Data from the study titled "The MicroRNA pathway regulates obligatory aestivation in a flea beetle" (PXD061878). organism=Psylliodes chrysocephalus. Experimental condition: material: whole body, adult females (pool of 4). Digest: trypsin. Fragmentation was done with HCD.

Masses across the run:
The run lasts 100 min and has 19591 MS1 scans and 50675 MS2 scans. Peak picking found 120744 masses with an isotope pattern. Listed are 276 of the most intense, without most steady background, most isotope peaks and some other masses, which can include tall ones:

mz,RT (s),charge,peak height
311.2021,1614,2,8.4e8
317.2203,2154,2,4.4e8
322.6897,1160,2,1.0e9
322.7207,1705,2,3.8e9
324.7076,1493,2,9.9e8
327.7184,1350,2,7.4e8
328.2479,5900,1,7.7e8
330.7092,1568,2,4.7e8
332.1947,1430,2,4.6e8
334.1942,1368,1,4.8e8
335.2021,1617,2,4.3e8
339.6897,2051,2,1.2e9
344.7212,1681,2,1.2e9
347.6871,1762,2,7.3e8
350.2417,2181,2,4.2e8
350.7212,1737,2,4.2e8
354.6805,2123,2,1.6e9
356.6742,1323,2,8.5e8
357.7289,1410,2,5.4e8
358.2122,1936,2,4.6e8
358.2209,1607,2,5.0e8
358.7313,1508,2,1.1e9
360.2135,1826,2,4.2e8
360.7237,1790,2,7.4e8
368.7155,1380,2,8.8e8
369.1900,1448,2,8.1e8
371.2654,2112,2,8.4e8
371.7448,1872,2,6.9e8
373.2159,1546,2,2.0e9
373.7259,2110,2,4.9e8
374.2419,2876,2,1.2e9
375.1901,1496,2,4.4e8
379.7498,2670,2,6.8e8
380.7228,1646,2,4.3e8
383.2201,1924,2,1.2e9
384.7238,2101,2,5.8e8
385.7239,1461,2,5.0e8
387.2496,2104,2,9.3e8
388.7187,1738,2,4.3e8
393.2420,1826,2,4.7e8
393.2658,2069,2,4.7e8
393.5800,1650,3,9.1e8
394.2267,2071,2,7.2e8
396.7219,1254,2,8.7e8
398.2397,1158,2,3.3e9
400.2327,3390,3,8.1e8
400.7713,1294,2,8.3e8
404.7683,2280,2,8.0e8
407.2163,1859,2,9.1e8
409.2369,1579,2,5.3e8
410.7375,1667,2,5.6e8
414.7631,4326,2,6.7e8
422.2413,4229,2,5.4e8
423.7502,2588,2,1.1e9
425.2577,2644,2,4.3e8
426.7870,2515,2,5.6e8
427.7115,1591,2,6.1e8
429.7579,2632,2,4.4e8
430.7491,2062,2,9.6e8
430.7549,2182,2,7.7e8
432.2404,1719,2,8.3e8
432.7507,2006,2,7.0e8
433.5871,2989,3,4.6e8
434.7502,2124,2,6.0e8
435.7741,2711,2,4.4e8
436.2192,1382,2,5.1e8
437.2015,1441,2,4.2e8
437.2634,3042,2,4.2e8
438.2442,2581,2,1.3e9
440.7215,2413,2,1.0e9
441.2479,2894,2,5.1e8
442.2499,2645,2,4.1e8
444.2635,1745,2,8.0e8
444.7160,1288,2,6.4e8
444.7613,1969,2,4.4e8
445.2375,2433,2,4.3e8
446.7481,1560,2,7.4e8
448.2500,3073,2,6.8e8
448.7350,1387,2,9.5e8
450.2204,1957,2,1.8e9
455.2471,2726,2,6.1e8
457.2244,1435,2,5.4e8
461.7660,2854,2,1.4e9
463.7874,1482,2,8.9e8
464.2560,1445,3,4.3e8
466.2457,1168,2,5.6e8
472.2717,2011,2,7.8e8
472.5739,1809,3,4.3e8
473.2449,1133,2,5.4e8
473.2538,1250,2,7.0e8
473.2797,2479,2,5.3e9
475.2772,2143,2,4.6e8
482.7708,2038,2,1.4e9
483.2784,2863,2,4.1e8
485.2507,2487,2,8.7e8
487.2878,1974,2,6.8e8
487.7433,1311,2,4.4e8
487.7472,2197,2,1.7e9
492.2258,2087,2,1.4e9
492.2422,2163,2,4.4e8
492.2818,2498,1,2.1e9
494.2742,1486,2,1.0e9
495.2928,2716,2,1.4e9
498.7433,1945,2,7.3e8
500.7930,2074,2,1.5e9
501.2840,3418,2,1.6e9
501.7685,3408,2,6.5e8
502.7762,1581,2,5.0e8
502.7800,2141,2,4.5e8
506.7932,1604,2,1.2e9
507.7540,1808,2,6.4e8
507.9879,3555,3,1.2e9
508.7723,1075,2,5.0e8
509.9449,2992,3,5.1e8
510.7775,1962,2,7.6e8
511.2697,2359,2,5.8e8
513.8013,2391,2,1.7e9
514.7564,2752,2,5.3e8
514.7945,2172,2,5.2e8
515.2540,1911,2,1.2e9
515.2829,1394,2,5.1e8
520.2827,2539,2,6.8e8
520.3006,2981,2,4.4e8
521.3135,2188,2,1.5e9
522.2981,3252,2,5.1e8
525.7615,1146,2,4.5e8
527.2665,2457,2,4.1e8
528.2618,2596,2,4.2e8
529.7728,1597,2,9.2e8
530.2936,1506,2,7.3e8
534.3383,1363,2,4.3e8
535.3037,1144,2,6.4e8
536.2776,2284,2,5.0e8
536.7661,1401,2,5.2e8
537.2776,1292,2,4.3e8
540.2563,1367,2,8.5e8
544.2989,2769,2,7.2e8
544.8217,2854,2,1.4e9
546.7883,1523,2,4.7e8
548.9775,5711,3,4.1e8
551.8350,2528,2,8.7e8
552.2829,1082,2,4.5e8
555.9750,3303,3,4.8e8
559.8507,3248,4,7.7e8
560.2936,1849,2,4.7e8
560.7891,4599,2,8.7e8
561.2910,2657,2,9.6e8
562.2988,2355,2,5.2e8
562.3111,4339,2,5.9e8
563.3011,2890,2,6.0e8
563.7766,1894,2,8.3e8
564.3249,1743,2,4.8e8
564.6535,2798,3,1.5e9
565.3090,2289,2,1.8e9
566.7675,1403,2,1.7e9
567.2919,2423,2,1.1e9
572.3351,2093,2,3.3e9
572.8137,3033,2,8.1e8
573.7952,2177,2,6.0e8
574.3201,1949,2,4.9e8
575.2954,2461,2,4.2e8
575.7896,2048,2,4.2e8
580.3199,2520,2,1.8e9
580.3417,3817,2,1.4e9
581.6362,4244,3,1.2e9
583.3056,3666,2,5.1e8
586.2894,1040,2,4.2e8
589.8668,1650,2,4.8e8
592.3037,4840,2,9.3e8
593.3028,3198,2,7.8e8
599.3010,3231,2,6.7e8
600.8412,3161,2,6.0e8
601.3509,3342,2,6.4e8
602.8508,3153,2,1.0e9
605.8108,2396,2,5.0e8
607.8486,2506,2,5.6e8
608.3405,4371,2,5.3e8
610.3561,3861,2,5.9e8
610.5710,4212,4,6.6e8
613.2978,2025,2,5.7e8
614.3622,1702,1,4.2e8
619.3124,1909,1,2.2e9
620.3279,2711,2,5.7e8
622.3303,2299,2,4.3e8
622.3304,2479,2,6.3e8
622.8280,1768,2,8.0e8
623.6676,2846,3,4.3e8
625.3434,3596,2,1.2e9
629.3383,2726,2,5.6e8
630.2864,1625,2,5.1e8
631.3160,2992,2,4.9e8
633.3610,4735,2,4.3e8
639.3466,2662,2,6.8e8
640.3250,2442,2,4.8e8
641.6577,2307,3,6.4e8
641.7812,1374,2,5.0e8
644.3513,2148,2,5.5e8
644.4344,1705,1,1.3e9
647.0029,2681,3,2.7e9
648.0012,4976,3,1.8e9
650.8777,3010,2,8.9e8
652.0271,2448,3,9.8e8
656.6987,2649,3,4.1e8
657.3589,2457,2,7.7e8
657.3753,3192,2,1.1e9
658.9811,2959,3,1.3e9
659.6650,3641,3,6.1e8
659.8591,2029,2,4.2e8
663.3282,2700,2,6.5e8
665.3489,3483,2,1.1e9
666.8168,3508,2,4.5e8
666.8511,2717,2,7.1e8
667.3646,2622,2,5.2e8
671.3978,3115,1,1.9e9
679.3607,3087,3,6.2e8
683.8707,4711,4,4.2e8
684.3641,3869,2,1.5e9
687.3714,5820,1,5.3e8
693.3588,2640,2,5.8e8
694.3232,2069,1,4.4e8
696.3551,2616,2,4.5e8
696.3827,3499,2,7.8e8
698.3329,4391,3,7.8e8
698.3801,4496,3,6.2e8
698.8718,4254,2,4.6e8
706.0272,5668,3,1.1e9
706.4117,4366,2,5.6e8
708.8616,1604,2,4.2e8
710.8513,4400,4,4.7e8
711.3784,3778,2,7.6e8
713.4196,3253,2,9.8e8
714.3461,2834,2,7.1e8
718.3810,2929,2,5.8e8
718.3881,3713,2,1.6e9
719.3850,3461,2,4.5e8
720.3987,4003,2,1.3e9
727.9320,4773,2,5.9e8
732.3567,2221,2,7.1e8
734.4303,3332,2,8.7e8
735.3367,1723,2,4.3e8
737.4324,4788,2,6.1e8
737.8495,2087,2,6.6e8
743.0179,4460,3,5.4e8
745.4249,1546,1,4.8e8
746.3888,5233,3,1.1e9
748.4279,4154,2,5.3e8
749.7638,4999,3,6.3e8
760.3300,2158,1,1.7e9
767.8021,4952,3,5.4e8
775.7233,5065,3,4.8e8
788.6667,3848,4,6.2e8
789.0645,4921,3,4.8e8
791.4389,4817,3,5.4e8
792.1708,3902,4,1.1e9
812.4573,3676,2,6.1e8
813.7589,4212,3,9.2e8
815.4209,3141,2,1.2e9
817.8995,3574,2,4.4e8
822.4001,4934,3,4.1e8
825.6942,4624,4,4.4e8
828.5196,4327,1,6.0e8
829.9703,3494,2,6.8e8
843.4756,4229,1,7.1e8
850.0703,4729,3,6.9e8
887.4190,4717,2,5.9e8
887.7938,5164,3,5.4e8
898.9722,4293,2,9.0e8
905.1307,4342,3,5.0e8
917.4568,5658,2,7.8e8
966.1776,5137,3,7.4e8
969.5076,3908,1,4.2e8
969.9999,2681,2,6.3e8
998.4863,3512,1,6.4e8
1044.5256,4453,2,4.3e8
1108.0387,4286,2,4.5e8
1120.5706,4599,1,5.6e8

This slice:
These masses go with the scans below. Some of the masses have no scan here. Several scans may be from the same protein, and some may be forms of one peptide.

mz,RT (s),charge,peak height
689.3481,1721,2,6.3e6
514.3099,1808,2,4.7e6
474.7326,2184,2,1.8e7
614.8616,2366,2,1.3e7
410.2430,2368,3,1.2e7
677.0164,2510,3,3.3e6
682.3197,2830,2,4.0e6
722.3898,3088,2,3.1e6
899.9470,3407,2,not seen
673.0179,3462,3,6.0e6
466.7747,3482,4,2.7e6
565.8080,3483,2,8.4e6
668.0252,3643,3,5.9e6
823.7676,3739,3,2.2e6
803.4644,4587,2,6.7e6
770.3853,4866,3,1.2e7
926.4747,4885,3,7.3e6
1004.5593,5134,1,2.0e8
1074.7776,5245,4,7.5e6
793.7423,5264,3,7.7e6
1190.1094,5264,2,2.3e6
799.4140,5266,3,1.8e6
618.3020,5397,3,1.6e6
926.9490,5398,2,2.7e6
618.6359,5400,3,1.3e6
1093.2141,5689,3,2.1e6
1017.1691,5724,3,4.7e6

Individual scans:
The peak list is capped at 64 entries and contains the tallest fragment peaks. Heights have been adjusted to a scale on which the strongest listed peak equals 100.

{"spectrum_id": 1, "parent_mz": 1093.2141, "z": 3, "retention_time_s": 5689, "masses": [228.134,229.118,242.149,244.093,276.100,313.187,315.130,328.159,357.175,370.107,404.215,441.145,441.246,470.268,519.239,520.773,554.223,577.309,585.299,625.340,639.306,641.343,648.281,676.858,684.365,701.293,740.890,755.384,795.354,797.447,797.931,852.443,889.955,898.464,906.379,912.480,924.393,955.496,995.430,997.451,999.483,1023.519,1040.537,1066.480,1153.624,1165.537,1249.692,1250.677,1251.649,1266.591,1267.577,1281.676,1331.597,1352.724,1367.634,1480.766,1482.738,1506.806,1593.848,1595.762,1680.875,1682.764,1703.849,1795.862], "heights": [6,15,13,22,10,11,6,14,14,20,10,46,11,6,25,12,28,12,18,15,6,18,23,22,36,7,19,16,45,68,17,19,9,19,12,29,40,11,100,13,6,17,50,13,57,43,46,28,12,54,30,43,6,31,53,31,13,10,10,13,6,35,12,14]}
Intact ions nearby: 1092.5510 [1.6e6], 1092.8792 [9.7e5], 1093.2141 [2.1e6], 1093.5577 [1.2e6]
Best match: ARLEDVIDQIQAQLSDLTTAVAEFEDQEK isolated at M+2
Assignment confidence: near certain, 99%
Source protein: KASH domain-containing protein (PSYICH_LOCUS12718, A0A9P0D983)
Annotated peaks: 229.118 = int. ID, 242.149 = int. QI, 244.093 = int. DQ, 313.187 = int. IQA, 328.159 = int. QAQ, 357.175 = int. IDQ, 404.215 = y3, 441.246 = int. QIQA, 470.268 = b4, 519.239 = y4, 520.773 = b9^2, 577.309 = b10^2, 585.299 = b5, 641.343 = b11^2, 648.281 = y5, 676.858 = b12^2, 684.365 = b6, 740.890 = b13^2, 795.354 = y6, 797.447 = b7, 889.955 = b16-NH3^2, 898.464 = b16^2, 906.379 = y7-H2O, 912.480 = b8, 924.393 = y7, 995.430 = y8, 1023.519 = b9-NH3, 1040.537 = b9, 1153.624 = b10, 1165.537 = y10, 1266.591 = y11, 1281.676 = b11, 1352.724 = b12, 1367.634 = y12, 1480.766 = b13, 1593.848 = b14, 1595.762 = y14, 1680.875 = b15, 1682.764 = y15, 1795.862 = y16

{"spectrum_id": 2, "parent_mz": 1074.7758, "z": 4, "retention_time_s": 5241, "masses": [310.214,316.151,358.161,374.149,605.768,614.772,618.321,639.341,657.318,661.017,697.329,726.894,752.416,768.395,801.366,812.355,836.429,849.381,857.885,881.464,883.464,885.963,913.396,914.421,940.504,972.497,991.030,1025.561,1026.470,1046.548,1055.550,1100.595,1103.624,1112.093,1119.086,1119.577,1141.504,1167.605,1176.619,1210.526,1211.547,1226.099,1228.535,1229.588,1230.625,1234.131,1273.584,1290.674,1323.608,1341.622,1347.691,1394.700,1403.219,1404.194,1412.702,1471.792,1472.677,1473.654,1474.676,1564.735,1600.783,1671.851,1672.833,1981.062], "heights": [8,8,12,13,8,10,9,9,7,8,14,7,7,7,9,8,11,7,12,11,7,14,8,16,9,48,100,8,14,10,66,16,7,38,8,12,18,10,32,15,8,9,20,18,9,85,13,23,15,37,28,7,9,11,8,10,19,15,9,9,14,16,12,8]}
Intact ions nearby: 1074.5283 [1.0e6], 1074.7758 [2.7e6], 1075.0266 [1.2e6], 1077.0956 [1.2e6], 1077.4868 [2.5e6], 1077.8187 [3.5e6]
Best match: FKEYEDTLDSIMQNLDEIEPIVAEEIEKPTENLAEAK isolated at M+2
Assignment confidence: near certain, 98%
Source protein: KASH domain-containing protein (PSYICH_LOCUS12718, A0A9P0D983)
Annotated peaks: 310.214 = int. PIV, 316.151 = int. LDS, 358.161 = int. LDE, 374.149 = int. MQN, 605.768 = b10-H2O^2, 614.772 = b10^2, 639.341 = int. PIVAEE, 661.017 = y18^3, 697.329 = b5, 812.355 = b6, 836.429 = y15^2, 849.381 = b14-NH3^2, 857.885 = b14^2, 885.963 = y16^2, 913.396 = b7, 914.421 = b15^2, 972.497 = y9, 991.030 = y18^2, 1026.470 = b8, 1046.548 = y19-H2O^2, 1055.550 = y19^2, 1100.595 = y10, 1112.093 = y20^2, 1141.504 = b9, 1167.605 = y21-H2O^2, 1176.619 = y21^2, 1210.526 = b10-H2O, 1228.535 = b10, 1234.131 = y22^2, 1290.674 = y23^2, 1323.608 = b11-H2O, 1341.622 = b11, 1347.691 = y24^2, 1403.219 = y25-NH3^2, 1472.677 = b12, 1600.783 = y14, 1671.851 = y15, 1981.062 = y18

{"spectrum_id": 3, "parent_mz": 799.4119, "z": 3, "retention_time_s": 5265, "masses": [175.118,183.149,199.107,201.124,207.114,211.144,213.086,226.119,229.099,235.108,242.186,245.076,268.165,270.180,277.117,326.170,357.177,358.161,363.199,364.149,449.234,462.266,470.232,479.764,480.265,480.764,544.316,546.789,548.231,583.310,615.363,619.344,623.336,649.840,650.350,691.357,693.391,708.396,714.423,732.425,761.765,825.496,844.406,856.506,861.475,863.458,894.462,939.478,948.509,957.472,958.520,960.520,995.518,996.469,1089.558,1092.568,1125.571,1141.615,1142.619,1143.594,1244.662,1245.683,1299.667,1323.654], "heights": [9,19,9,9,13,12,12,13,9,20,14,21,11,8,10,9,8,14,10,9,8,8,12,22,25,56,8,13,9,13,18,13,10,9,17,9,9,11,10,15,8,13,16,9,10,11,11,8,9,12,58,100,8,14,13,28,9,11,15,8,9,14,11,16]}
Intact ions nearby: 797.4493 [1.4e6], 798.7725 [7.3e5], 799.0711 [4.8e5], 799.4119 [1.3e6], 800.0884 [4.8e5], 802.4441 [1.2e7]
Best match: ETGSILQDIVSFEPM[Oxidation]IQSVASK isolated at M+1
Assignment confidence: toss-up, 55%
Source protein: KASH domain-containing protein (PSYICH_LOCUS12718, A0A9P0D983), if the peptide is right
Annotated peaks: 213.086 = b2-H2O, 357.177 = int. LQD, 364.149 = int. SFE, 470.232 = b5-H2O, 479.764 = y9-H2O^2, 480.265 = y9-H2O^2 M+1, 583.310 = b6-H2O, 619.344 = y6, 714.423 = y7-H2O, 732.425 = y7, 844.406 = b8, 939.478 = b9-H2O, 958.520 = y9-H2O, 1125.571 = b11-H2O, 1143.594 = b11

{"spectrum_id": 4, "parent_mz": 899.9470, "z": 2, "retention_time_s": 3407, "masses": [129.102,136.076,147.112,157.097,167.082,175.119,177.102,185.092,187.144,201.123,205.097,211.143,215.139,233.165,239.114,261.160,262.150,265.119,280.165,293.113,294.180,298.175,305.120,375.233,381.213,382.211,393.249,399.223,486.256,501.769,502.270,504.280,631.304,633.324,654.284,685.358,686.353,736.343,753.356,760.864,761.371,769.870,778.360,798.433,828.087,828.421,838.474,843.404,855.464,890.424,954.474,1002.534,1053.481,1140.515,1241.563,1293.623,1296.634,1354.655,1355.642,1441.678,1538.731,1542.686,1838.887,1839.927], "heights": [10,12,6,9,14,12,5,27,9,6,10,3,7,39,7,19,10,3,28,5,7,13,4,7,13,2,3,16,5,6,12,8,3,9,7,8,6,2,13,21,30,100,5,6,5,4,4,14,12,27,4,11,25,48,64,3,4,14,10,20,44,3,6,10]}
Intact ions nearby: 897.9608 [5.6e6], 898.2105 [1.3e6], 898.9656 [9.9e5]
Best match: IFPSLTSYEQEELSR
Assignment confidence: near certain, 99%
Source protein: KASH domain-containing protein (PSYICH_LOCUS12718, A0A9P0D983)
Annotated peaks: 136.076 = imm. Y, 157.097 = int. PS-CO, 167.082 = int. PS-H2O, 175.119 = y1, 185.092 = int. PS, 187.144 = int. LT-CO, 201.123 = int. SL, 215.139 = int. LT, 233.165 = a2, 261.160 = b2, 262.150 = y2, 265.119 = int. YE-CO, 280.165 = int. PSL-H2O, 293.113 = int. YE, 298.175 = int. PSL, 375.233 = y3, 399.223 = int. PSLT, 486.256 = int. PSLTS, 504.280 = y4, 633.324 = y5, 760.864 = y13-H2O^2, 761.371 = y6, 769.870 = y13^2, 843.404 = y14^2, 890.424 = y7, 1053.481 = y8, 1140.515 = y9, 1241.563 = y10, 1354.655 = y11, 1441.678 = y12, 1538.731 = y13

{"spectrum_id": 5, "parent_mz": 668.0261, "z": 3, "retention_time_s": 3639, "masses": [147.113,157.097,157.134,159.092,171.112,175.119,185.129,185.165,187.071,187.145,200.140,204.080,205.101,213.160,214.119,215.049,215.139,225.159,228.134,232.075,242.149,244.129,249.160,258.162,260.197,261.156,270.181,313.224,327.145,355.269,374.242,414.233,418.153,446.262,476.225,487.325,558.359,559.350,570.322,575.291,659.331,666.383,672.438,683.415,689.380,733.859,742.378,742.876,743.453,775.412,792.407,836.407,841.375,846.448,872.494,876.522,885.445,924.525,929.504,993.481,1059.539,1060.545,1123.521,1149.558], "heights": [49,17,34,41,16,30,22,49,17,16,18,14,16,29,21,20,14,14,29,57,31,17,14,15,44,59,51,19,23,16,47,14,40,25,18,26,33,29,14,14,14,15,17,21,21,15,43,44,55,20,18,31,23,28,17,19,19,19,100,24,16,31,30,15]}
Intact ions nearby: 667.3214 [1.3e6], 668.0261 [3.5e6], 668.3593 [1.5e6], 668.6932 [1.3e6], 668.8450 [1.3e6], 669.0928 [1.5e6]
Best match: LGVISNVSATMGEGQALLNK
Assignment confidence: near certain, 99%
Source protein: KASH domain-containing protein (PSYICH_LOCUS12718, A0A9P0D983)
Annotated peaks: 147.113 = y1, 171.112 = b2, 244.129 = y2-NH3, 261.156 = y2, 270.181 = b3, 374.242 = y3, 414.233 = int. VISN, 487.325 = y4, 558.359 = y5, 666.383 = b7-NH3, 683.415 = b7, 743.453 = y7, 872.494 = y8, 924.525 = b10-H2O, 929.504 = y9, 1060.545 = y10
Apparently also in the isolation window: ALGVM[Oxidation]ASLVWDR (2+, m/z 667.35): 175.119 = y1, 185.129 = b2, 242.149 = b3, 476.225 = y3, 575.291 = y4, 775.412 = y6, 846.448 = y7, 993.481 = y8

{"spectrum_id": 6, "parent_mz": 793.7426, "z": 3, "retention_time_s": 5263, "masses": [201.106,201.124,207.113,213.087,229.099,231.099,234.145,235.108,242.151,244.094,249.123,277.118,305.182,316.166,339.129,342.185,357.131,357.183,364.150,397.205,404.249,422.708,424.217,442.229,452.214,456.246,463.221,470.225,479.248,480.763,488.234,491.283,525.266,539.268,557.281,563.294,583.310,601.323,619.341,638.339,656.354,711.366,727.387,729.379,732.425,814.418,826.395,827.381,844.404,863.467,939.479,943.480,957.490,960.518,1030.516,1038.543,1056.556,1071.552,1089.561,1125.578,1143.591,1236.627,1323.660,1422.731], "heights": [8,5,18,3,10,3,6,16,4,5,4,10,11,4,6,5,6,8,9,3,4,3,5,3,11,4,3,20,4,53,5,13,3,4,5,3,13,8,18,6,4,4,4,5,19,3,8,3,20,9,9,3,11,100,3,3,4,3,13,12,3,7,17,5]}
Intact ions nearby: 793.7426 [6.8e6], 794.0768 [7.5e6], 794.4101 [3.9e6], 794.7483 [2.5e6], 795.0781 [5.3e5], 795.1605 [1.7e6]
Best match: ETGSILQDIVSFEPMIQSVASK
Assignment confidence: near certain, 99%
Source protein: KASH domain-containing protein (PSYICH_LOCUS12718, A0A9P0D983)
Annotated peaks: 201.106 = int. PM-CO, 201.124 = int. SI, 207.113 = int. SF-CO, 213.087 = b2-H2O, 229.099 = int. PM, 231.099 = b2, 234.145 = y2, 235.108 = int. SF, 242.151 = int. LQ, 244.094 = int. QD, 249.123 = int. FE-CO, 277.118 = int. FE, 305.182 = y3, 342.185 = int. PMI, 364.150 = int. SFE, 404.249 = y4, 456.246 = int. QDIV, 463.221 = int. VSFE, 470.225 = b5-H2O, 480.763 = y9^2, 488.234 = b5, 491.283 = y5, 583.310 = b6-H2O, 601.323 = b6, 619.341 = y6, 711.366 = b7-H2O, 729.379 = b7, 732.425 = y7, 826.395 = b8-H2O, 827.381 = b8-NH3, 844.404 = b8, 863.467 = y8, 939.479 = b9-H2O, 957.490 = b9, 960.518 = y9, 1038.543 = b10-H2O, 1056.556 = b10, 1071.552 = y10-H2O, 1089.561 = y10, 1125.578 = y21^2, 1143.591 = b11, 1236.627 = y11, 1323.660 = y12, 1422.731 = y13

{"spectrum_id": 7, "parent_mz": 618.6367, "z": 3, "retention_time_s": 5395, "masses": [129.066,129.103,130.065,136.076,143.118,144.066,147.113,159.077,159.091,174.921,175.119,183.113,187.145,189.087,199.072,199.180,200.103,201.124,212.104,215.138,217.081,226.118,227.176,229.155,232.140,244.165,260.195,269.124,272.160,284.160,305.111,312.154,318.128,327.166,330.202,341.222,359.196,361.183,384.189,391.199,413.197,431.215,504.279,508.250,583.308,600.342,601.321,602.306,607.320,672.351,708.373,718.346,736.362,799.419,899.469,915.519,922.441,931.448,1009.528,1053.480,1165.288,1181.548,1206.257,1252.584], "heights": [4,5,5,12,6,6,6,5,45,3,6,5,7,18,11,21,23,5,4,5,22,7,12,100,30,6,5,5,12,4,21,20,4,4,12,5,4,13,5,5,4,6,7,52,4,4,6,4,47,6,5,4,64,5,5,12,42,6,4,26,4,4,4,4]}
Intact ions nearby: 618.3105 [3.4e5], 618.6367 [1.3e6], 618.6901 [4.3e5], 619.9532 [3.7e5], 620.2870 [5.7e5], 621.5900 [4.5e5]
Best match: DTLTGLAQMWEVFEGR isolated at M+1
Assignment confidence: near certain, 99%
Source protein: KASH domain-containing protein (PSYICH_LOCUS12718, A0A9P0D983)
Annotated peaks: 159.077 = int. TG, 159.091 = imm. W, 175.119 = y1, 187.145 = int. TL-CO, 189.087 = a2, 199.072 = b2-H2O, 200.103 = int. AQ, 215.138 = int. TL, 217.081 = b2, 232.140 = y2, 272.160 = int. LTG, 312.154 = b3-H2O, 318.128 = int. MW, 361.183 = y3, 413.197 = b4-H2O, 431.215 = b4, 508.250 = y4, 583.308 = b6-H2O, 601.321 = b6, 607.320 = y5, 672.351 = b7, 718.346 = y6-H2O, 736.362 = y6, 922.441 = y7, 931.448 = b9, 1053.480 = y8, 1181.548 = y9, 1252.584 = y10

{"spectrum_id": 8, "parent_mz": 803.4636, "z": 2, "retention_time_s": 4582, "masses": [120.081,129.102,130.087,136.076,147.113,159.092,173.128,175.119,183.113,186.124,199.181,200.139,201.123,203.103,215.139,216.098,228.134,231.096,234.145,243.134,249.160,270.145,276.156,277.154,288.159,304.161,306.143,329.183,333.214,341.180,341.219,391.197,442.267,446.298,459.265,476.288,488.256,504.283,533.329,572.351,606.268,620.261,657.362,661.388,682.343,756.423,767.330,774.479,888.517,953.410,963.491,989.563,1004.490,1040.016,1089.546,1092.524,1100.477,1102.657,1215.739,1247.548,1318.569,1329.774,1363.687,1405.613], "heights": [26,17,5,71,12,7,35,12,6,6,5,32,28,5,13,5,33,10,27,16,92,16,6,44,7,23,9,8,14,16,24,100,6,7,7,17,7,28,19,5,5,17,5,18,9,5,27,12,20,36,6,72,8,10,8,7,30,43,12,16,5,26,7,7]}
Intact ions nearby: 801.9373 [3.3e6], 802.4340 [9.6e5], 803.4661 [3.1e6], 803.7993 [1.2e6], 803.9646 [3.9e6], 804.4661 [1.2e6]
Best match: YINLLTNIQSLVSK
Assignment confidence: near certain, 99%
Source protein: KASH domain-containing protein (PSYICH_LOCUS12718, A0A9P0D983)
Annotated peaks: 129.102 = y1-H2O, 130.087 = y1-NH3, 136.076 = imm. Y, 147.113 = y1, 173.128 = int. SL-CO, 183.113 = int. SL-H2O, 200.139 = int. IN-CO, 201.123 = int. SL, 215.139 = int. LT, 216.098 = int. TN, 228.134 = int. IN, 234.145 = y2, 249.160 = a2, 277.154 = b2, 329.183 = int. LTN, 333.214 = y3, 341.219 = int. INL, 391.197 = b3, 442.267 = int. NLLT, 446.298 = y4, 476.288 = a4, 504.283 = b4, 533.329 = y5, 661.388 = y6, 774.479 = y7, 888.517 = y8, 989.563 = y9, 1102.657 = y10, 1215.739 = y11, 1329.774 = y12

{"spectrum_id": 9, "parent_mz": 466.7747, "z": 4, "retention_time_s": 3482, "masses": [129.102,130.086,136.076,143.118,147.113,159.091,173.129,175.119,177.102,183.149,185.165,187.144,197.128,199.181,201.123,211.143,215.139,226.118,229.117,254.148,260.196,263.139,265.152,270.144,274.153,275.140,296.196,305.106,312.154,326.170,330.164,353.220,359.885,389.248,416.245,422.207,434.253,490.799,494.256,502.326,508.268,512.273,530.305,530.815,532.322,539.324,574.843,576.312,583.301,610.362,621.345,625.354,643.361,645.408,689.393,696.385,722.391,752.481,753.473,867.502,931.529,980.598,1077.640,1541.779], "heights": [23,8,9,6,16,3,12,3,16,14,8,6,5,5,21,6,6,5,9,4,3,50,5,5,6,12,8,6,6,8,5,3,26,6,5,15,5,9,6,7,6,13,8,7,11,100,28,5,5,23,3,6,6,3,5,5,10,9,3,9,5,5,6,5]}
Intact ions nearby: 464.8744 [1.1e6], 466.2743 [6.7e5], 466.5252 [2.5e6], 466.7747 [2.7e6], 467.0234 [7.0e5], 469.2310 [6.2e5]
Best match: LTVESLAAPLDHLLNKK isolated at M+2
Assignment confidence: near certain, 99%
Source protein: KASH domain-containing protein (PSYICH_LOCUS12718, A0A9P0D983)
Annotated peaks: 129.102 = y1-H2O, 130.086 = y1-NH3, 147.113 = y1, 173.129 = int. TV-CO, 183.149 = int. PL-CO, 187.144 = a2, 197.128 = b2-H2O, 201.123 = int. TV, 211.143 = int. PL, 215.139 = b2, 229.117 = int. VE, 296.196 = b3-H2O, 312.154 = int. TVE-H2O, 326.170 = int. PLD, 330.164 = int. TVE, 353.220 = int. LAAP, 359.885 = y9^3, 389.248 = y3, 434.253 = y7^2, 490.799 = y8^2, 512.273 = b5-H2O, 530.815 = y9-NH3^2, 539.324 = y9^2, 574.843 = y10^2, 576.312 = int. PLDHL, 610.362 = y11^2, 625.354 = b6-H2O, 643.361 = b6, 689.393 = int. PLDHLL, 696.385 = b7-H2O, 752.481 = y6, 867.502 = y7, 980.598 = y8, 1077.640 = y9

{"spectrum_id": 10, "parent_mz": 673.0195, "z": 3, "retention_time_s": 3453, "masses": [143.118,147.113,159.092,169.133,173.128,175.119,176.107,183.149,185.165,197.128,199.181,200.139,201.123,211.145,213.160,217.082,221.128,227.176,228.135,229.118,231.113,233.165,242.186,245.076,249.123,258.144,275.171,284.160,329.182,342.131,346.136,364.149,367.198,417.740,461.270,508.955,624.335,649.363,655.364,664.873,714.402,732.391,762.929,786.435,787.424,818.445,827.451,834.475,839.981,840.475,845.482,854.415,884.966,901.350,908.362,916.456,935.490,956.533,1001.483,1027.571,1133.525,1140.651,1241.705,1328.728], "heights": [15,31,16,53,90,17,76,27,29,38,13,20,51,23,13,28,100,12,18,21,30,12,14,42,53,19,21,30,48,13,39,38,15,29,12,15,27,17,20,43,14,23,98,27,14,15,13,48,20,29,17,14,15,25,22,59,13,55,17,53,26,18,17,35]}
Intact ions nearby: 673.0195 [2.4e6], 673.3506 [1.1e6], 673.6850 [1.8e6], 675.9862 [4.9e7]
Best match: FTDEPVSTLAGLHFNIQK
Assignment confidence: near certain, 99%
Source protein: KASH domain-containing protein (PSYICH_LOCUS12718, A0A9P0D983)
Annotated peaks: 147.113 = y1, 221.128 = a2, 231.113 = b2-H2O, 249.123 = b2, 258.144 = y2-NH3, 275.171 = y2, 284.160 = int. PVS, 342.131 = int. DEP, 346.136 = b3-H2O, 364.149 = b3, 649.363 = y5, 664.873 = y12^2, 714.402 = y13^2, 762.929 = y14^2, 786.435 = y6, 818.445 = y15-H2O^2, 827.451 = y15^2, 884.966 = y16^2, 935.490 = y17^2, 956.533 = y8, 1027.571 = y9, 1140.651 = y10, 1241.705 = y11, 1328.728 = y12

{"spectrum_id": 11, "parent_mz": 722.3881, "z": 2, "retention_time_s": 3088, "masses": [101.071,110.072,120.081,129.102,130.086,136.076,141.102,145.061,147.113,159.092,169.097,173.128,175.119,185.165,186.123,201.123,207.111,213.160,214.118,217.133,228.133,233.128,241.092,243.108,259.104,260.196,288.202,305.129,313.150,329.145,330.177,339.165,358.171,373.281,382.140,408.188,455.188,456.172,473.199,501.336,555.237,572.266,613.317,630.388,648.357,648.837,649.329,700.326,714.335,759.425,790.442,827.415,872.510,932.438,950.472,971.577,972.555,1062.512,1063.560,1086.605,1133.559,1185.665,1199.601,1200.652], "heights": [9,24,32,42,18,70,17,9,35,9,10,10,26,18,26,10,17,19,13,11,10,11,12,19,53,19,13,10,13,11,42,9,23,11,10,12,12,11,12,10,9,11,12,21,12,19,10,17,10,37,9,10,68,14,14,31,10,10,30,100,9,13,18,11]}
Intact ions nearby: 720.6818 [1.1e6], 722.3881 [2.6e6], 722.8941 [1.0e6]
Best match: GSNVDVLEEQLIK
Assignment confidence: near certain, 99%
Source protein: KASH domain-containing protein (PSYICH_LOCUS12718, A0A9P0D983)
Annotated peaks: 101.071 = imm. Q, 129.102 = y1-H2O, 130.086 = y1-NH3, 145.061 = b2, 147.113 = y1, 185.165 = int. VL-CO, 186.123 = int. NV-CO, 213.160 = int. VL, 214.118 = int. NV, 241.092 = b3-H2O, 259.104 = b3, 260.196 = y2, 329.145 = int. NVD, 330.177 = a4, 358.171 = b4, 373.281 = y3, 455.188 = b5-H2O, 456.172 = b5-NH3, 473.199 = b5, 501.336 = y4, 555.237 = b6-NH3, 572.266 = b6, 630.388 = y5, 759.425 = y6, 872.510 = y7, 971.577 = y8, 1086.605 = y9, 1185.665 = y10

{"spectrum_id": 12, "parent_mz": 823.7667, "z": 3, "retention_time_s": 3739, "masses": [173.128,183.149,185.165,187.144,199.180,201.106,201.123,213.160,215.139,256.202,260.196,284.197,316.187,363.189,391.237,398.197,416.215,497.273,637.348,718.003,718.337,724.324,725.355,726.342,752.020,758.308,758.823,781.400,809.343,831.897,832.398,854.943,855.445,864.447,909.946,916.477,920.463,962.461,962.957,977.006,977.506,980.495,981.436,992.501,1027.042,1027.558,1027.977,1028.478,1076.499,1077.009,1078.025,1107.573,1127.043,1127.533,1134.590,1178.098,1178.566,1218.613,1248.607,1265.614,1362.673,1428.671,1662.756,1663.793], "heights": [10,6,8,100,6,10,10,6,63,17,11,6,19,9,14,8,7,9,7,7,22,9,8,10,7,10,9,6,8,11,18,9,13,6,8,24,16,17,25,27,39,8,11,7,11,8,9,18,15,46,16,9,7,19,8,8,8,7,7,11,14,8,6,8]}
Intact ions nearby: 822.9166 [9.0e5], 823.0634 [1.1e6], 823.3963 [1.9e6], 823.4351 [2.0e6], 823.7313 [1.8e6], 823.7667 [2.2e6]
Best match: LSNTVLMFLTESSKPSANALSEK isolated at M+2
Assignment confidence: very likely, 90%
Source protein: KASH domain-containing protein (PSYICH_LOCUS12718, A0A9P0D983)
Annotated peaks: 173.128 = a2, 201.123 = b2, 363.189 = y3, 416.215 = b4, 497.273 = b5-H2O, 781.400 = y15^2, 854.943 = y16^2, 855.445 = y16^2 M+1, 916.477 = y9, 920.463 = y17^2, 977.006 = y18^2, 977.506 = y18^2 M+1, 1027.558 = y10-NH3

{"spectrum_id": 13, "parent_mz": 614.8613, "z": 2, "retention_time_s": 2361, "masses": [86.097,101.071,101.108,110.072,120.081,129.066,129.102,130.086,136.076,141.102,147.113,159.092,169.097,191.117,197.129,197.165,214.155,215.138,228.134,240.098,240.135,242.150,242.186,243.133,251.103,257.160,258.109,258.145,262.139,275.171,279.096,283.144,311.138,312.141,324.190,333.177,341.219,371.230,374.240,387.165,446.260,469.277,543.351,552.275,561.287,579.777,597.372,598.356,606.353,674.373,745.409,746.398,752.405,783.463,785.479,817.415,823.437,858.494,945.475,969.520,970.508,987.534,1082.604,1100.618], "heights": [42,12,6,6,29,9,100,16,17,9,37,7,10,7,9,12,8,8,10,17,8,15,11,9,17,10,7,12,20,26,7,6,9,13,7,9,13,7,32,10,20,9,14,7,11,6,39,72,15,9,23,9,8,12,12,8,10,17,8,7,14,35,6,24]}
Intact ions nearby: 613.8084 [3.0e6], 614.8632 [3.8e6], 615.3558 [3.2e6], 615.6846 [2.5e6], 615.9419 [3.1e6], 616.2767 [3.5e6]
Best match: KLEIAIDLADK
Assignment confidence: near certain, 99%
Source protein: KASH domain-containing protein (PSYICH_LOCUS12718, A0A9P0D983)
Annotated peaks: 86.097 = imm. L/I, 101.108 = a1, 129.102 = y1-H2O, 130.086 = y1-NH3, 147.113 = y1, 242.186 = b2, 262.139 = y2, 333.177 = y3, 371.230 = b3, 446.260 = y4, 561.287 = y5, 606.353 = prec-NH3^2, 674.373 = y6, 745.409 = y7, 783.463 = b7, 858.494 = y8, 969.520 = y9-H2O, 970.508 = y9-NH3, 987.534 = y9, 1082.604 = b10, 1100.618 = y10

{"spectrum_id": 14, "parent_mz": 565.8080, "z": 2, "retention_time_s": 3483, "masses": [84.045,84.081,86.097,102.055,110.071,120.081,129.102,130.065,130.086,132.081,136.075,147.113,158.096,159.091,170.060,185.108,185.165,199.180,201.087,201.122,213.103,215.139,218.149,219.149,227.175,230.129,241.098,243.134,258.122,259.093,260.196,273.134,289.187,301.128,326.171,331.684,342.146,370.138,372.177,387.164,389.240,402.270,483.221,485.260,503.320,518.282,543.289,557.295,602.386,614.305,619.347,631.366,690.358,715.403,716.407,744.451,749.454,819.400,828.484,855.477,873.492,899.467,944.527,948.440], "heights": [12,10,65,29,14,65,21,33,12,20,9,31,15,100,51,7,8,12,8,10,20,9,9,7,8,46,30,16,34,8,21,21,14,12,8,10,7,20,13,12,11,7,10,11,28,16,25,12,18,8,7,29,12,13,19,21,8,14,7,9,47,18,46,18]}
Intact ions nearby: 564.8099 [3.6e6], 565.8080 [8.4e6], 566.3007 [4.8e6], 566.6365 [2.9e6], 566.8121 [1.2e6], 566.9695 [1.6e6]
Best match: WAELLEEIK
Assignment confidence: near certain, 99%
Source protein: KASH domain-containing protein (PSYICH_LOCUS12718, A0A9P0D983)
Annotated peaks: 84.045 = imm. E-H2O, 84.081 = imm. K-NH3, 86.097 = imm. L/I, 102.055 = imm. E, 129.102 = y1-H2O, 130.086 = y1-NH3, 147.113 = y1, 159.091 = imm. W, 199.180 = int. LL-CO, 201.087 = int. AE, 215.139 = int. EL-CO, 227.175 = int. LL, 230.129 = a2, 243.134 = int. EL, 258.122 = b2, 259.093 = int. EE, 260.196 = y2, 372.177 = int. LEE, 387.164 = b3, 389.240 = y3, 485.260 = int. ELLE, 518.282 = y4, 557.295 = prec-NH3^2, 631.366 = y5, 744.451 = y6, 855.477 = y7-H2O, 873.492 = y7, 944.527 = y8

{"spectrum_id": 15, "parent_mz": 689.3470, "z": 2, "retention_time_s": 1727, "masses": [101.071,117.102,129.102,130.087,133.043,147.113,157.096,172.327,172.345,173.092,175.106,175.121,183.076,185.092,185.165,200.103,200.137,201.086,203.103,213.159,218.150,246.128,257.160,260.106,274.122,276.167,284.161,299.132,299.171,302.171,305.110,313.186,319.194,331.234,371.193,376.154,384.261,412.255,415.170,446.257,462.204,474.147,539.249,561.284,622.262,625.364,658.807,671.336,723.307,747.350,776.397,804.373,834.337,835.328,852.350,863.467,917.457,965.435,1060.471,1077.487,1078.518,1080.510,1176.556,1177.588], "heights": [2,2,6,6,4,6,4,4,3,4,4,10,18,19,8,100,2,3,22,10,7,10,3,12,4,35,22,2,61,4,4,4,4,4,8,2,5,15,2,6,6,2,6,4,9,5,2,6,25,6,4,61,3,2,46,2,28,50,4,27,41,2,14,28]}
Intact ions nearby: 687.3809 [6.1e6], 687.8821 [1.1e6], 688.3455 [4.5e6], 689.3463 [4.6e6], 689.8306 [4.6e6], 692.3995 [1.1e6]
Best match: AQVLLETC[Carbamidomethyl]ADTR isolated at M+1
Assignment confidence: near certain, 99%
Source protein: KASH domain-containing protein (PSYICH_LOCUS12718, A0A9P0D983)
Annotated peaks: 101.071 = imm. Q, 133.043 = imm. C(cam), 175.121 = y1, 183.076 = b2-NH3, 185.165 = int. VL-CO, 200.103 = b2, 213.159 = int. VL, 276.167 = y2, 299.171 = b3, 384.261 = a4, 412.255 = b4, 622.262 = y5, 723.307 = y6, 834.337 = y7-H2O, 835.328 = y7-NH3, 852.350 = y7, 965.435 = y8, 1078.518 = y9, 1177.588 = y10

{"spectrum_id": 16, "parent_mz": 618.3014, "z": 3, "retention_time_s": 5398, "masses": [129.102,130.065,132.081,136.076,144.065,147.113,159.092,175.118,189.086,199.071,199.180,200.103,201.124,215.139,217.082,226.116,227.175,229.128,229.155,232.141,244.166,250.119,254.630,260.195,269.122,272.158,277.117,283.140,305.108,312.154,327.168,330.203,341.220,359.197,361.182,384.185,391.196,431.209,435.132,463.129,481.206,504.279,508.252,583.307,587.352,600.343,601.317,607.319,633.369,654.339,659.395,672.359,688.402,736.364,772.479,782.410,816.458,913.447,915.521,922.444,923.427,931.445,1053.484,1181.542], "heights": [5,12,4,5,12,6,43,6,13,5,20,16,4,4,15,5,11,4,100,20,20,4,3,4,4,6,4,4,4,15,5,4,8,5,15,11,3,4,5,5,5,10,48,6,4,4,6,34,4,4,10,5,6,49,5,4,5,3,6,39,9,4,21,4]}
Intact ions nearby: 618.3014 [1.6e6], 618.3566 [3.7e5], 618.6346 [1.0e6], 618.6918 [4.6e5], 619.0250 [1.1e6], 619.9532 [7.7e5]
Best match: DTLTGLAQMWEVFEGR
Assignment confidence: near certain, 99%
Source protein: KASH domain-containing protein (PSYICH_LOCUS12718, A0A9P0D983)
Annotated peaks: 159.092 = imm. W, 175.118 = y1, 189.086 = a2, 199.071 = b2-H2O, 200.103 = int. AQ, 215.139 = int. TL, 217.082 = b2, 232.141 = y2, 254.630 = y4^2, 272.158 = int. LTG, 277.117 = int. FE, 312.154 = b3-H2O, 361.182 = y3, 431.209 = b4, 508.252 = y4, 583.307 = b6-H2O, 601.317 = b6, 607.319 = y5, 654.339 = b7-H2O, 672.359 = b7, 736.364 = y6, 782.410 = b8-H2O, 913.447 = b9-H2O, 922.444 = y7, 931.445 = b9, 1053.484 = y8, 1181.542 = y9

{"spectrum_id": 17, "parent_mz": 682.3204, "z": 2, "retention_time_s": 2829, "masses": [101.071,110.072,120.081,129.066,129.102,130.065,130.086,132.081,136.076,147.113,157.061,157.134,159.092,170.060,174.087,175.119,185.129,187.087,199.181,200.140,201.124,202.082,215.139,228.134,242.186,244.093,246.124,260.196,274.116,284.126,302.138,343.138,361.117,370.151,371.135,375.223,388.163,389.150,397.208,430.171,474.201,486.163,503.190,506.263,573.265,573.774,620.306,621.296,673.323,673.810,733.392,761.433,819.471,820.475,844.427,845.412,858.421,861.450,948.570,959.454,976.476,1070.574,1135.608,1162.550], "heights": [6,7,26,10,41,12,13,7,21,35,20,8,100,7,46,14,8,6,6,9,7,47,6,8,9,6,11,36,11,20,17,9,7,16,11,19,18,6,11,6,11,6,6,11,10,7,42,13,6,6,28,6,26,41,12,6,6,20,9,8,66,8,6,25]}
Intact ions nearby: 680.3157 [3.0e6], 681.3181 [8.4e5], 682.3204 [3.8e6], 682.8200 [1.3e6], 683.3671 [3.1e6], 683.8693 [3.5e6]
Best match: NSWDQINMDIK
Assignment confidence: near certain, 99%
Source protein: KASH domain-containing protein (PSYICH_LOCUS12718, A0A9P0D983)
Annotated peaks: 101.071 = imm. Q, 129.102 = y1-H2O, 130.086 = y1-NH3, 147.113 = y1, 159.092 = imm. W, 174.087 = a2, 200.140 = int. IN-CO, 202.082 = b2, 228.134 = int. IN, 242.186 = y2-H2O, 244.093 = int. DQ, 246.124 = int. SW-CO, 260.196 = y2, 274.116 = int. SW, 361.117 = int. NMD, 370.151 = b3-H2O, 371.135 = b3-NH3, 375.223 = y3, 388.163 = b3, 430.171 = int. WDQ, 474.201 = int. INMD, 486.163 = b4-NH3, 503.190 = b4, 506.263 = y4, 573.265 = y9-NH3^2, 620.306 = y5, 673.810 = prec-NH3^2, 733.392 = y6, 844.427 = y7-NH3, 861.450 = y7, 959.454 = y8-NH3, 976.476 = y8, 1162.550 = y9

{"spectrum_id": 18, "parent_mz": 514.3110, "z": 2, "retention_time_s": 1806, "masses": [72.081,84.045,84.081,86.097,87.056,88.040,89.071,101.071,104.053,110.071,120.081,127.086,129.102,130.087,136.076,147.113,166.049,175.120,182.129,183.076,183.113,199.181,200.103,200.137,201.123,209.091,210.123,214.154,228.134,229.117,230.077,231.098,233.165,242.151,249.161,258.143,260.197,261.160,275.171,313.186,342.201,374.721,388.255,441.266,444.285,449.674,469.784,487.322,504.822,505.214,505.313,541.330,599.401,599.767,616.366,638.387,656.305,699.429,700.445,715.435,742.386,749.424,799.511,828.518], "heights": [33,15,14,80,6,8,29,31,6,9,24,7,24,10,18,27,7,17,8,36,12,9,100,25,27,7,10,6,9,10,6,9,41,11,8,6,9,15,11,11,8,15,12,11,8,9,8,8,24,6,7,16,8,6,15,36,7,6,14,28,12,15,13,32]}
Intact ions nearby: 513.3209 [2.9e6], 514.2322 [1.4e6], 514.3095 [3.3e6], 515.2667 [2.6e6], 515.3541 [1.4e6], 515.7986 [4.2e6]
Best match: AQIVEVLQK
Assignment confidence: near certain, 99%
Source protein: KASH domain-containing protein (PSYICH_LOCUS12718, A0A9P0D983)
Annotated peaks: 72.081 = imm. V, 84.045 = imm. E-H2O, 84.081 = imm. K-NH3, 86.097 = imm. L/I, 101.071 = imm. Q, 129.102 = y1-H2O, 130.087 = y1-NH3, 147.113 = y1, 183.076 = b2-NH3, 200.103 = b2, 258.143 = y2-NH3, 275.171 = y2, 313.186 = b3, 342.201 = int. IVE, 388.255 = y3, 469.784 = y8-H2O^2, 487.322 = y4, 616.366 = y5, 715.435 = y6, 828.518 = y7

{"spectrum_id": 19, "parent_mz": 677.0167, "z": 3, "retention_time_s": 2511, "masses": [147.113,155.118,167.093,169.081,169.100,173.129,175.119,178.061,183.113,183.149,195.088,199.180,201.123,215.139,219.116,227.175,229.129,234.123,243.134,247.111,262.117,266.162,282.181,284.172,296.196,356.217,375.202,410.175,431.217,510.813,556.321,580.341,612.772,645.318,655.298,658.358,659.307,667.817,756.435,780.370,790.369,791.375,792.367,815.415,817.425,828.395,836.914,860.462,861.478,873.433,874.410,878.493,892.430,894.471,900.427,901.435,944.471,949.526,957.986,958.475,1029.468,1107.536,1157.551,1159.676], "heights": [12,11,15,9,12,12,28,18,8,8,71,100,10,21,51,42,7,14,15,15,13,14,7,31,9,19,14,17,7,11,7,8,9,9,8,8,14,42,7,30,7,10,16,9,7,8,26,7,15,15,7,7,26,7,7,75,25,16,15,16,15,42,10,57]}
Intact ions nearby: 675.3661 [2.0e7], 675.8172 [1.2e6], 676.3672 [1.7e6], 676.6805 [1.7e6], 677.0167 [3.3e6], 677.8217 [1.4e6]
Best match: IIEISDSLKEC[Carbamidomethyl]DDLIHK isolated at M+1
Assignment confidence: near certain, 99%
Source protein: KASH domain-containing protein (PSYICH_LOCUS12718, A0A9P0D983)
Annotated peaks: 147.113 = y1, 199.180 = a2, 227.175 = b2, 266.162 = y2-H2O, 284.172 = y2, 356.217 = b3, 780.370 = y13^2, 828.395 = y14-NH3^2, 836.914 = y14^2, 892.430 = y15-H2O^2, 900.427 = y7, 901.435 = y15^2, 957.986 = y16^2, 1029.468 = y8, 1157.551 = y9

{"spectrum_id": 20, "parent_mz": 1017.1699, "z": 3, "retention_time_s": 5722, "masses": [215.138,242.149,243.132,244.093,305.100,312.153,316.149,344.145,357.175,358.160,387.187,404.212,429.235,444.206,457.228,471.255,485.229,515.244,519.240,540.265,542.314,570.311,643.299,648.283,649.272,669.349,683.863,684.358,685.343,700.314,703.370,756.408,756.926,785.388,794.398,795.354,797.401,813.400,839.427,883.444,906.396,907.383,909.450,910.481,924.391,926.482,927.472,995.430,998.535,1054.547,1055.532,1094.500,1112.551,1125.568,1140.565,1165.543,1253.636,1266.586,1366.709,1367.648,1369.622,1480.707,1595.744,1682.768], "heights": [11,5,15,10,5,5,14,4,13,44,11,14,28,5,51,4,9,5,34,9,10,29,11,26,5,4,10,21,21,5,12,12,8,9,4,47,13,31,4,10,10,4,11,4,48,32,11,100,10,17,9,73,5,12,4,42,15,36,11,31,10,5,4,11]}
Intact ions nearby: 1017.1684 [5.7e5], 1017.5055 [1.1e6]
Best match: LEDVIDQIQAQLSDLTTAVAEFEDQEK isolated at M+1
Assignment confidence: near certain, 99%
Source protein: KASH domain-containing protein (PSYICH_LOCUS12718, A0A9P0D983)
Annotated peaks: 215.138 = a2, 242.149 = int. QI, 243.132 = b2, 244.093 = int. DQ, 316.149 = int. LSD, 344.145 = int. EDV, 357.175 = int. IDQ, 358.160 = b3, 387.187 = y3-NH3, 404.212 = y3, 429.235 = a4, 444.206 = int. QLSD, 457.228 = b4, 519.240 = y4, 542.314 = a5, 570.311 = b5, 648.283 = y5, 685.343 = b6, 795.354 = y6, 813.400 = b7, 906.396 = y7-H2O, 907.383 = y7-NH3, 909.450 = b8-NH3, 924.391 = y7, 926.482 = b8, 995.430 = y8, 1054.547 = b9, 1094.500 = y9, 1125.568 = b10, 1165.543 = y10, 1253.636 = b11, 1266.586 = y11, 1366.709 = b12, 1367.648 = y12, 1480.707 = y13, 1595.744 = y14, 1682.768 = y15

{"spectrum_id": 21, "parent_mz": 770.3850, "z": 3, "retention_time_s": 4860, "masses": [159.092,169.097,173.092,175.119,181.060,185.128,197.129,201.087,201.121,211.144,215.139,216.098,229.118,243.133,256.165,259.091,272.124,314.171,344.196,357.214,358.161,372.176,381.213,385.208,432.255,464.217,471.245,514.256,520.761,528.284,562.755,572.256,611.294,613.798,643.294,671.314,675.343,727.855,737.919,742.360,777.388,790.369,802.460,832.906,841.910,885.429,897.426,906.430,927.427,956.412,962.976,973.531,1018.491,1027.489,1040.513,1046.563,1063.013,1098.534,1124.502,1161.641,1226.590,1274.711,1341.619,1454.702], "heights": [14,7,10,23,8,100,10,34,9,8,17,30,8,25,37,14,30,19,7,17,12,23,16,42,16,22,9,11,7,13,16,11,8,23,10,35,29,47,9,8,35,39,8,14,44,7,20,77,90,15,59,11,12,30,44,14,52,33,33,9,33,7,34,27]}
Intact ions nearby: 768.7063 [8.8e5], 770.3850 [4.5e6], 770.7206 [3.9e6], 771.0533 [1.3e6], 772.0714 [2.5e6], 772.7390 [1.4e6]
Best match: IAAELEEVLDWLHDNESAVR
Assignment confidence: near certain, 99%
Source protein: KASH domain-containing protein (PSYICH_LOCUS12718, A0A9P0D983)
Annotated peaks: 159.092 = imm. W, 173.092 = int. AE-CO, 175.119 = y1, 185.128 = b2, 201.087 = int. AE, 215.139 = int. EL-CO, 229.118 = int. EV, 243.133 = int. EL, 256.165 = b3, 259.091 = int. EE, 272.124 = int. AAE, 314.171 = int. AEL, 357.214 = a4, 358.161 = int. EEV, 372.176 = int. ELE, 385.208 = b4, 432.255 = y4, 464.217 = y8^2, 471.245 = int. LEEV, 520.761 = y9^2, 528.284 = int. LDWL, 613.798 = y10^2, 671.314 = y11^2, 675.343 = y6, 727.855 = y12^2, 777.388 = y13^2, 790.369 = y7, 832.906 = y14-H2O^2, 841.910 = y14^2, 897.426 = y15-H2O^2, 906.430 = y15^2, 927.427 = y8, 962.976 = y16^2, 1018.491 = b18^2, 1027.489 = y17^2, 1040.513 = y9, 1063.013 = y18^2, 1098.534 = y19^2, 1226.590 = y10, 1341.619 = y11, 1454.702 = y12

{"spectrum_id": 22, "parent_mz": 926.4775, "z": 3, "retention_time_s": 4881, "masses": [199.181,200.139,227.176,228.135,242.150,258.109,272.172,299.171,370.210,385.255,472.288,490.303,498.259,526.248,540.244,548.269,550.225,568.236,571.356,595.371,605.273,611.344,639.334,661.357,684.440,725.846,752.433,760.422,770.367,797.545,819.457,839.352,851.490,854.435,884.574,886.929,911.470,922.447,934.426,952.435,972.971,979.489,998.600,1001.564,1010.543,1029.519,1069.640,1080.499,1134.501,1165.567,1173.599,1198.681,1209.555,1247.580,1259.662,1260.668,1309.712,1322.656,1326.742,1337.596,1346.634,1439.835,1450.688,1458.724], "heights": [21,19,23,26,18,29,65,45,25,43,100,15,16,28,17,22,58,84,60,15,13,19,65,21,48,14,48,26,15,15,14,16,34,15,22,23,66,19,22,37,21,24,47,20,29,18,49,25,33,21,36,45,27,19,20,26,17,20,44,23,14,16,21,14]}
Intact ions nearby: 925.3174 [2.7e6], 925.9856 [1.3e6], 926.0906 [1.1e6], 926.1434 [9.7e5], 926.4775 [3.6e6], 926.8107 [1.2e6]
Best match: HDDSLPSSIQEQLQEANSLLVSLPR isolated at M+1
Assignment confidence: near certain, 99%
Source protein: KASH domain-containing protein (PSYICH_LOCUS12718, A0A9P0D983)
Annotated peaks: 199.181 = int. LL-CO, 227.176 = int. LL, 228.135 = y4-NH3^2, 242.150 = int. IQ, 258.109 = int. QE, 272.172 = y2, 370.210 = int. QLQ, 385.255 = y3, 472.288 = y4, 540.244 = a5, 550.225 = b5-H2O, 568.236 = b5, 571.356 = y5, 605.273 = b11^2, 684.440 = y6, 725.846 = b13^2, 839.352 = b8, 934.426 = b9-H2O, 952.435 = b9, 998.600 = y9, 1069.640 = y10, 1080.499 = b10, 1198.681 = y11, 1209.555 = b11, 1309.712 = y12-NH3, 1326.742 = y12, 1337.596 = b12, 1439.835 = y13, 1450.688 = b13

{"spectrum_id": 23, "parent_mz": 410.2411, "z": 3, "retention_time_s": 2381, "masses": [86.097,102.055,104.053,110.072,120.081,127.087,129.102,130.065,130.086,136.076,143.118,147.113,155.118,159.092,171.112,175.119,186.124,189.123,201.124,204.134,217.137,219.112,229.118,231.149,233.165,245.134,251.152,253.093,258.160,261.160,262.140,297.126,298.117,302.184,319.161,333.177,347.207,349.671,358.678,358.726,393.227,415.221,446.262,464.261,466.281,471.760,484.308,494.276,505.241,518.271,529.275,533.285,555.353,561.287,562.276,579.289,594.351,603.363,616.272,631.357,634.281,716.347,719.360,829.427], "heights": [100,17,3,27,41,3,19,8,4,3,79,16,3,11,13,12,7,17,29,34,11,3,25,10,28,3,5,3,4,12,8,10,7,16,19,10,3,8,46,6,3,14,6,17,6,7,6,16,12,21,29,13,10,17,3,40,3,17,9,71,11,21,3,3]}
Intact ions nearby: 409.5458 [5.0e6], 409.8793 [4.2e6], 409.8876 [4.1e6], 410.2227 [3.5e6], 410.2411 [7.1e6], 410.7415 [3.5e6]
The same neutral mass as scan 13, in a different charge state and at about the same time. Shared peaks include that scan's y1, y2, y3, y4 and y5.
Best match: KLEIAIDLADK
Assignment confidence: very likely, 90%
Source protein: KASH domain-containing protein (PSYICH_LOCUS12718, A0A9P0D983)
Annotated peaks: 86.097 = imm. L/I, 102.055 = imm. E, 129.102 = y1-H2O, 130.086 = y1-NH3, 147.113 = y1, 262.140 = y2, 333.177 = y3, 446.262 = y4, 484.308 = b4, 494.276 = y9^2, 555.353 = b5, 561.287 = y5
Apparently also in the isolation window: KFAFVEWDGK (3+, m/z 409.55): 204.134 = y2, 319.161 = y3, 347.207 = b3, 505.241 = y4, 634.281 = y5

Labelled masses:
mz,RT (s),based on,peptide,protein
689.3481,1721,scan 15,AQVLLETC[Carbamidomethyl]ADTR isolated at M+1,KASH domain-containing protein (A0A9P0D983)
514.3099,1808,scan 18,AQIVEVLQK,KASH domain-containing protein (A0A9P0D983)
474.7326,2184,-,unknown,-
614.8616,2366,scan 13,KLEIAIDLADK,KASH domain-containing protein (A0A9P0D983)
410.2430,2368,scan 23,KLEIAIDLADK,KASH domain-containing protein (A0A9P0D983)
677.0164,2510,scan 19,IIEISDSLKEC[Carbamidomethyl]DDLIHK isolated at M+1,KASH domain-containing protein (A0A9P0D983)
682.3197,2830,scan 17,NSWDQINMDIK,KASH domain-containing protein (A0A9P0D983)
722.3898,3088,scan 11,GSNVDVLEEQLIK,KASH domain-containing protein (A0A9P0D983)
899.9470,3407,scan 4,IFPSLTSYEQEELSR,KASH domain-containing protein (A0A9P0D983)
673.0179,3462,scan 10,FTDEPVSTLAGLHFNIQK,KASH domain-containing protein (A0A9P0D983)
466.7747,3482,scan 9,LTVESLAAPLDHLLNKK isolated at M+2,KASH domain-containing protein (A0A9P0D983)
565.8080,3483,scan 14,WAELLEEIK,KASH domain-containing protein (A0A9P0D983)
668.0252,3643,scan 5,LGVISNVSATMGEGQALLNK,KASH domain-containing protein (A0A9P0D983)
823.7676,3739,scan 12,LSNTVLMFLTESSKPSANALSEK isolated at M+2,KASH domain-containing protein (A0A9P0D983)
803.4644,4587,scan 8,YINLLTNIQSLVSK,KASH domain-containing protein (A0A9P0D983)
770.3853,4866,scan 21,IAAELEEVLDWLHDNESAVR,KASH domain-containing protein (A0A9P0D983)
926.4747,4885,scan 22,HDDSLPSSIQEQLQEANSLLVSLPR isolated at M+1,KASH domain-containing protein (A0A9P0D983)
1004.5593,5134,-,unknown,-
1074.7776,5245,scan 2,FKEYEDTLDSIMQNLDEIEPIVAEEIEKPTENLAEAK isolated at M+2,KASH domain-containing protein (A0A9P0D983)
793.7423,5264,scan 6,ETGSILQDIVSFEPMIQSVASK,KASH domain-containing protein (A0A9P0D983)
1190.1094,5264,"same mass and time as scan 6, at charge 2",ETGSILQDIVSFEPMIQSVASK,KASH domain-containing protein (A0A9P0D983)
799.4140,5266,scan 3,ETGSILQDIVSFEPM[Oxidation]IQSVASK isolated at M+1 (uncertain),"KASH domain-containing protein (A0A9P0D983), if the peptide is right"
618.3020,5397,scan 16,DTLTGLAQMWEVFEGR,KASH domain-containing protein (A0A9P0D983)
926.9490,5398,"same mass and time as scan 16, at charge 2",DTLTGLAQMWEVFEGR,KASH domain-containing protein (A0A9P0D983)
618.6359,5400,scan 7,DTLTGLAQMWEVFEGR isolated at M+1,KASH domain-containing protein (A0A9P0D983)
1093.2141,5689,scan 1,ARLEDVIDQIQAQLSDLTTAVAEFEDQEK isolated at M+2,KASH domain-containing protein (A0A9P0D983)
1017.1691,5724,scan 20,LEDVIDQIQAQLSDLTTAVAEFEDQEK isolated at M+1,KASH domain-containing protein (A0A9P0D983)

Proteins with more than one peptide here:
- Scans 1, 2, 4, 5, 6, 7, 8, 9, 10, 11, 12, 13, 14, 15, 16, 17, 18, 19, 20, 21, 22 and 23: 20 peptides of KASH domain-containing protein (PSYICH_LOCUS12718, A0A9P0D983). These scans cover residues 3301-3309, 3361-3369, 3439-3455, 3785-3806, 3898-3908, 4015-4026, 4310-4326, 4459-4472, 4517-4536, 4565-4575, 4807-4843, 4900-4928, 5374-5386, 5659-5678, 5720-5744, 5825-5839, 5888-5905, 5965-5980 and 6035-6057 of its 17371 residues. Scan 3 may belong here too.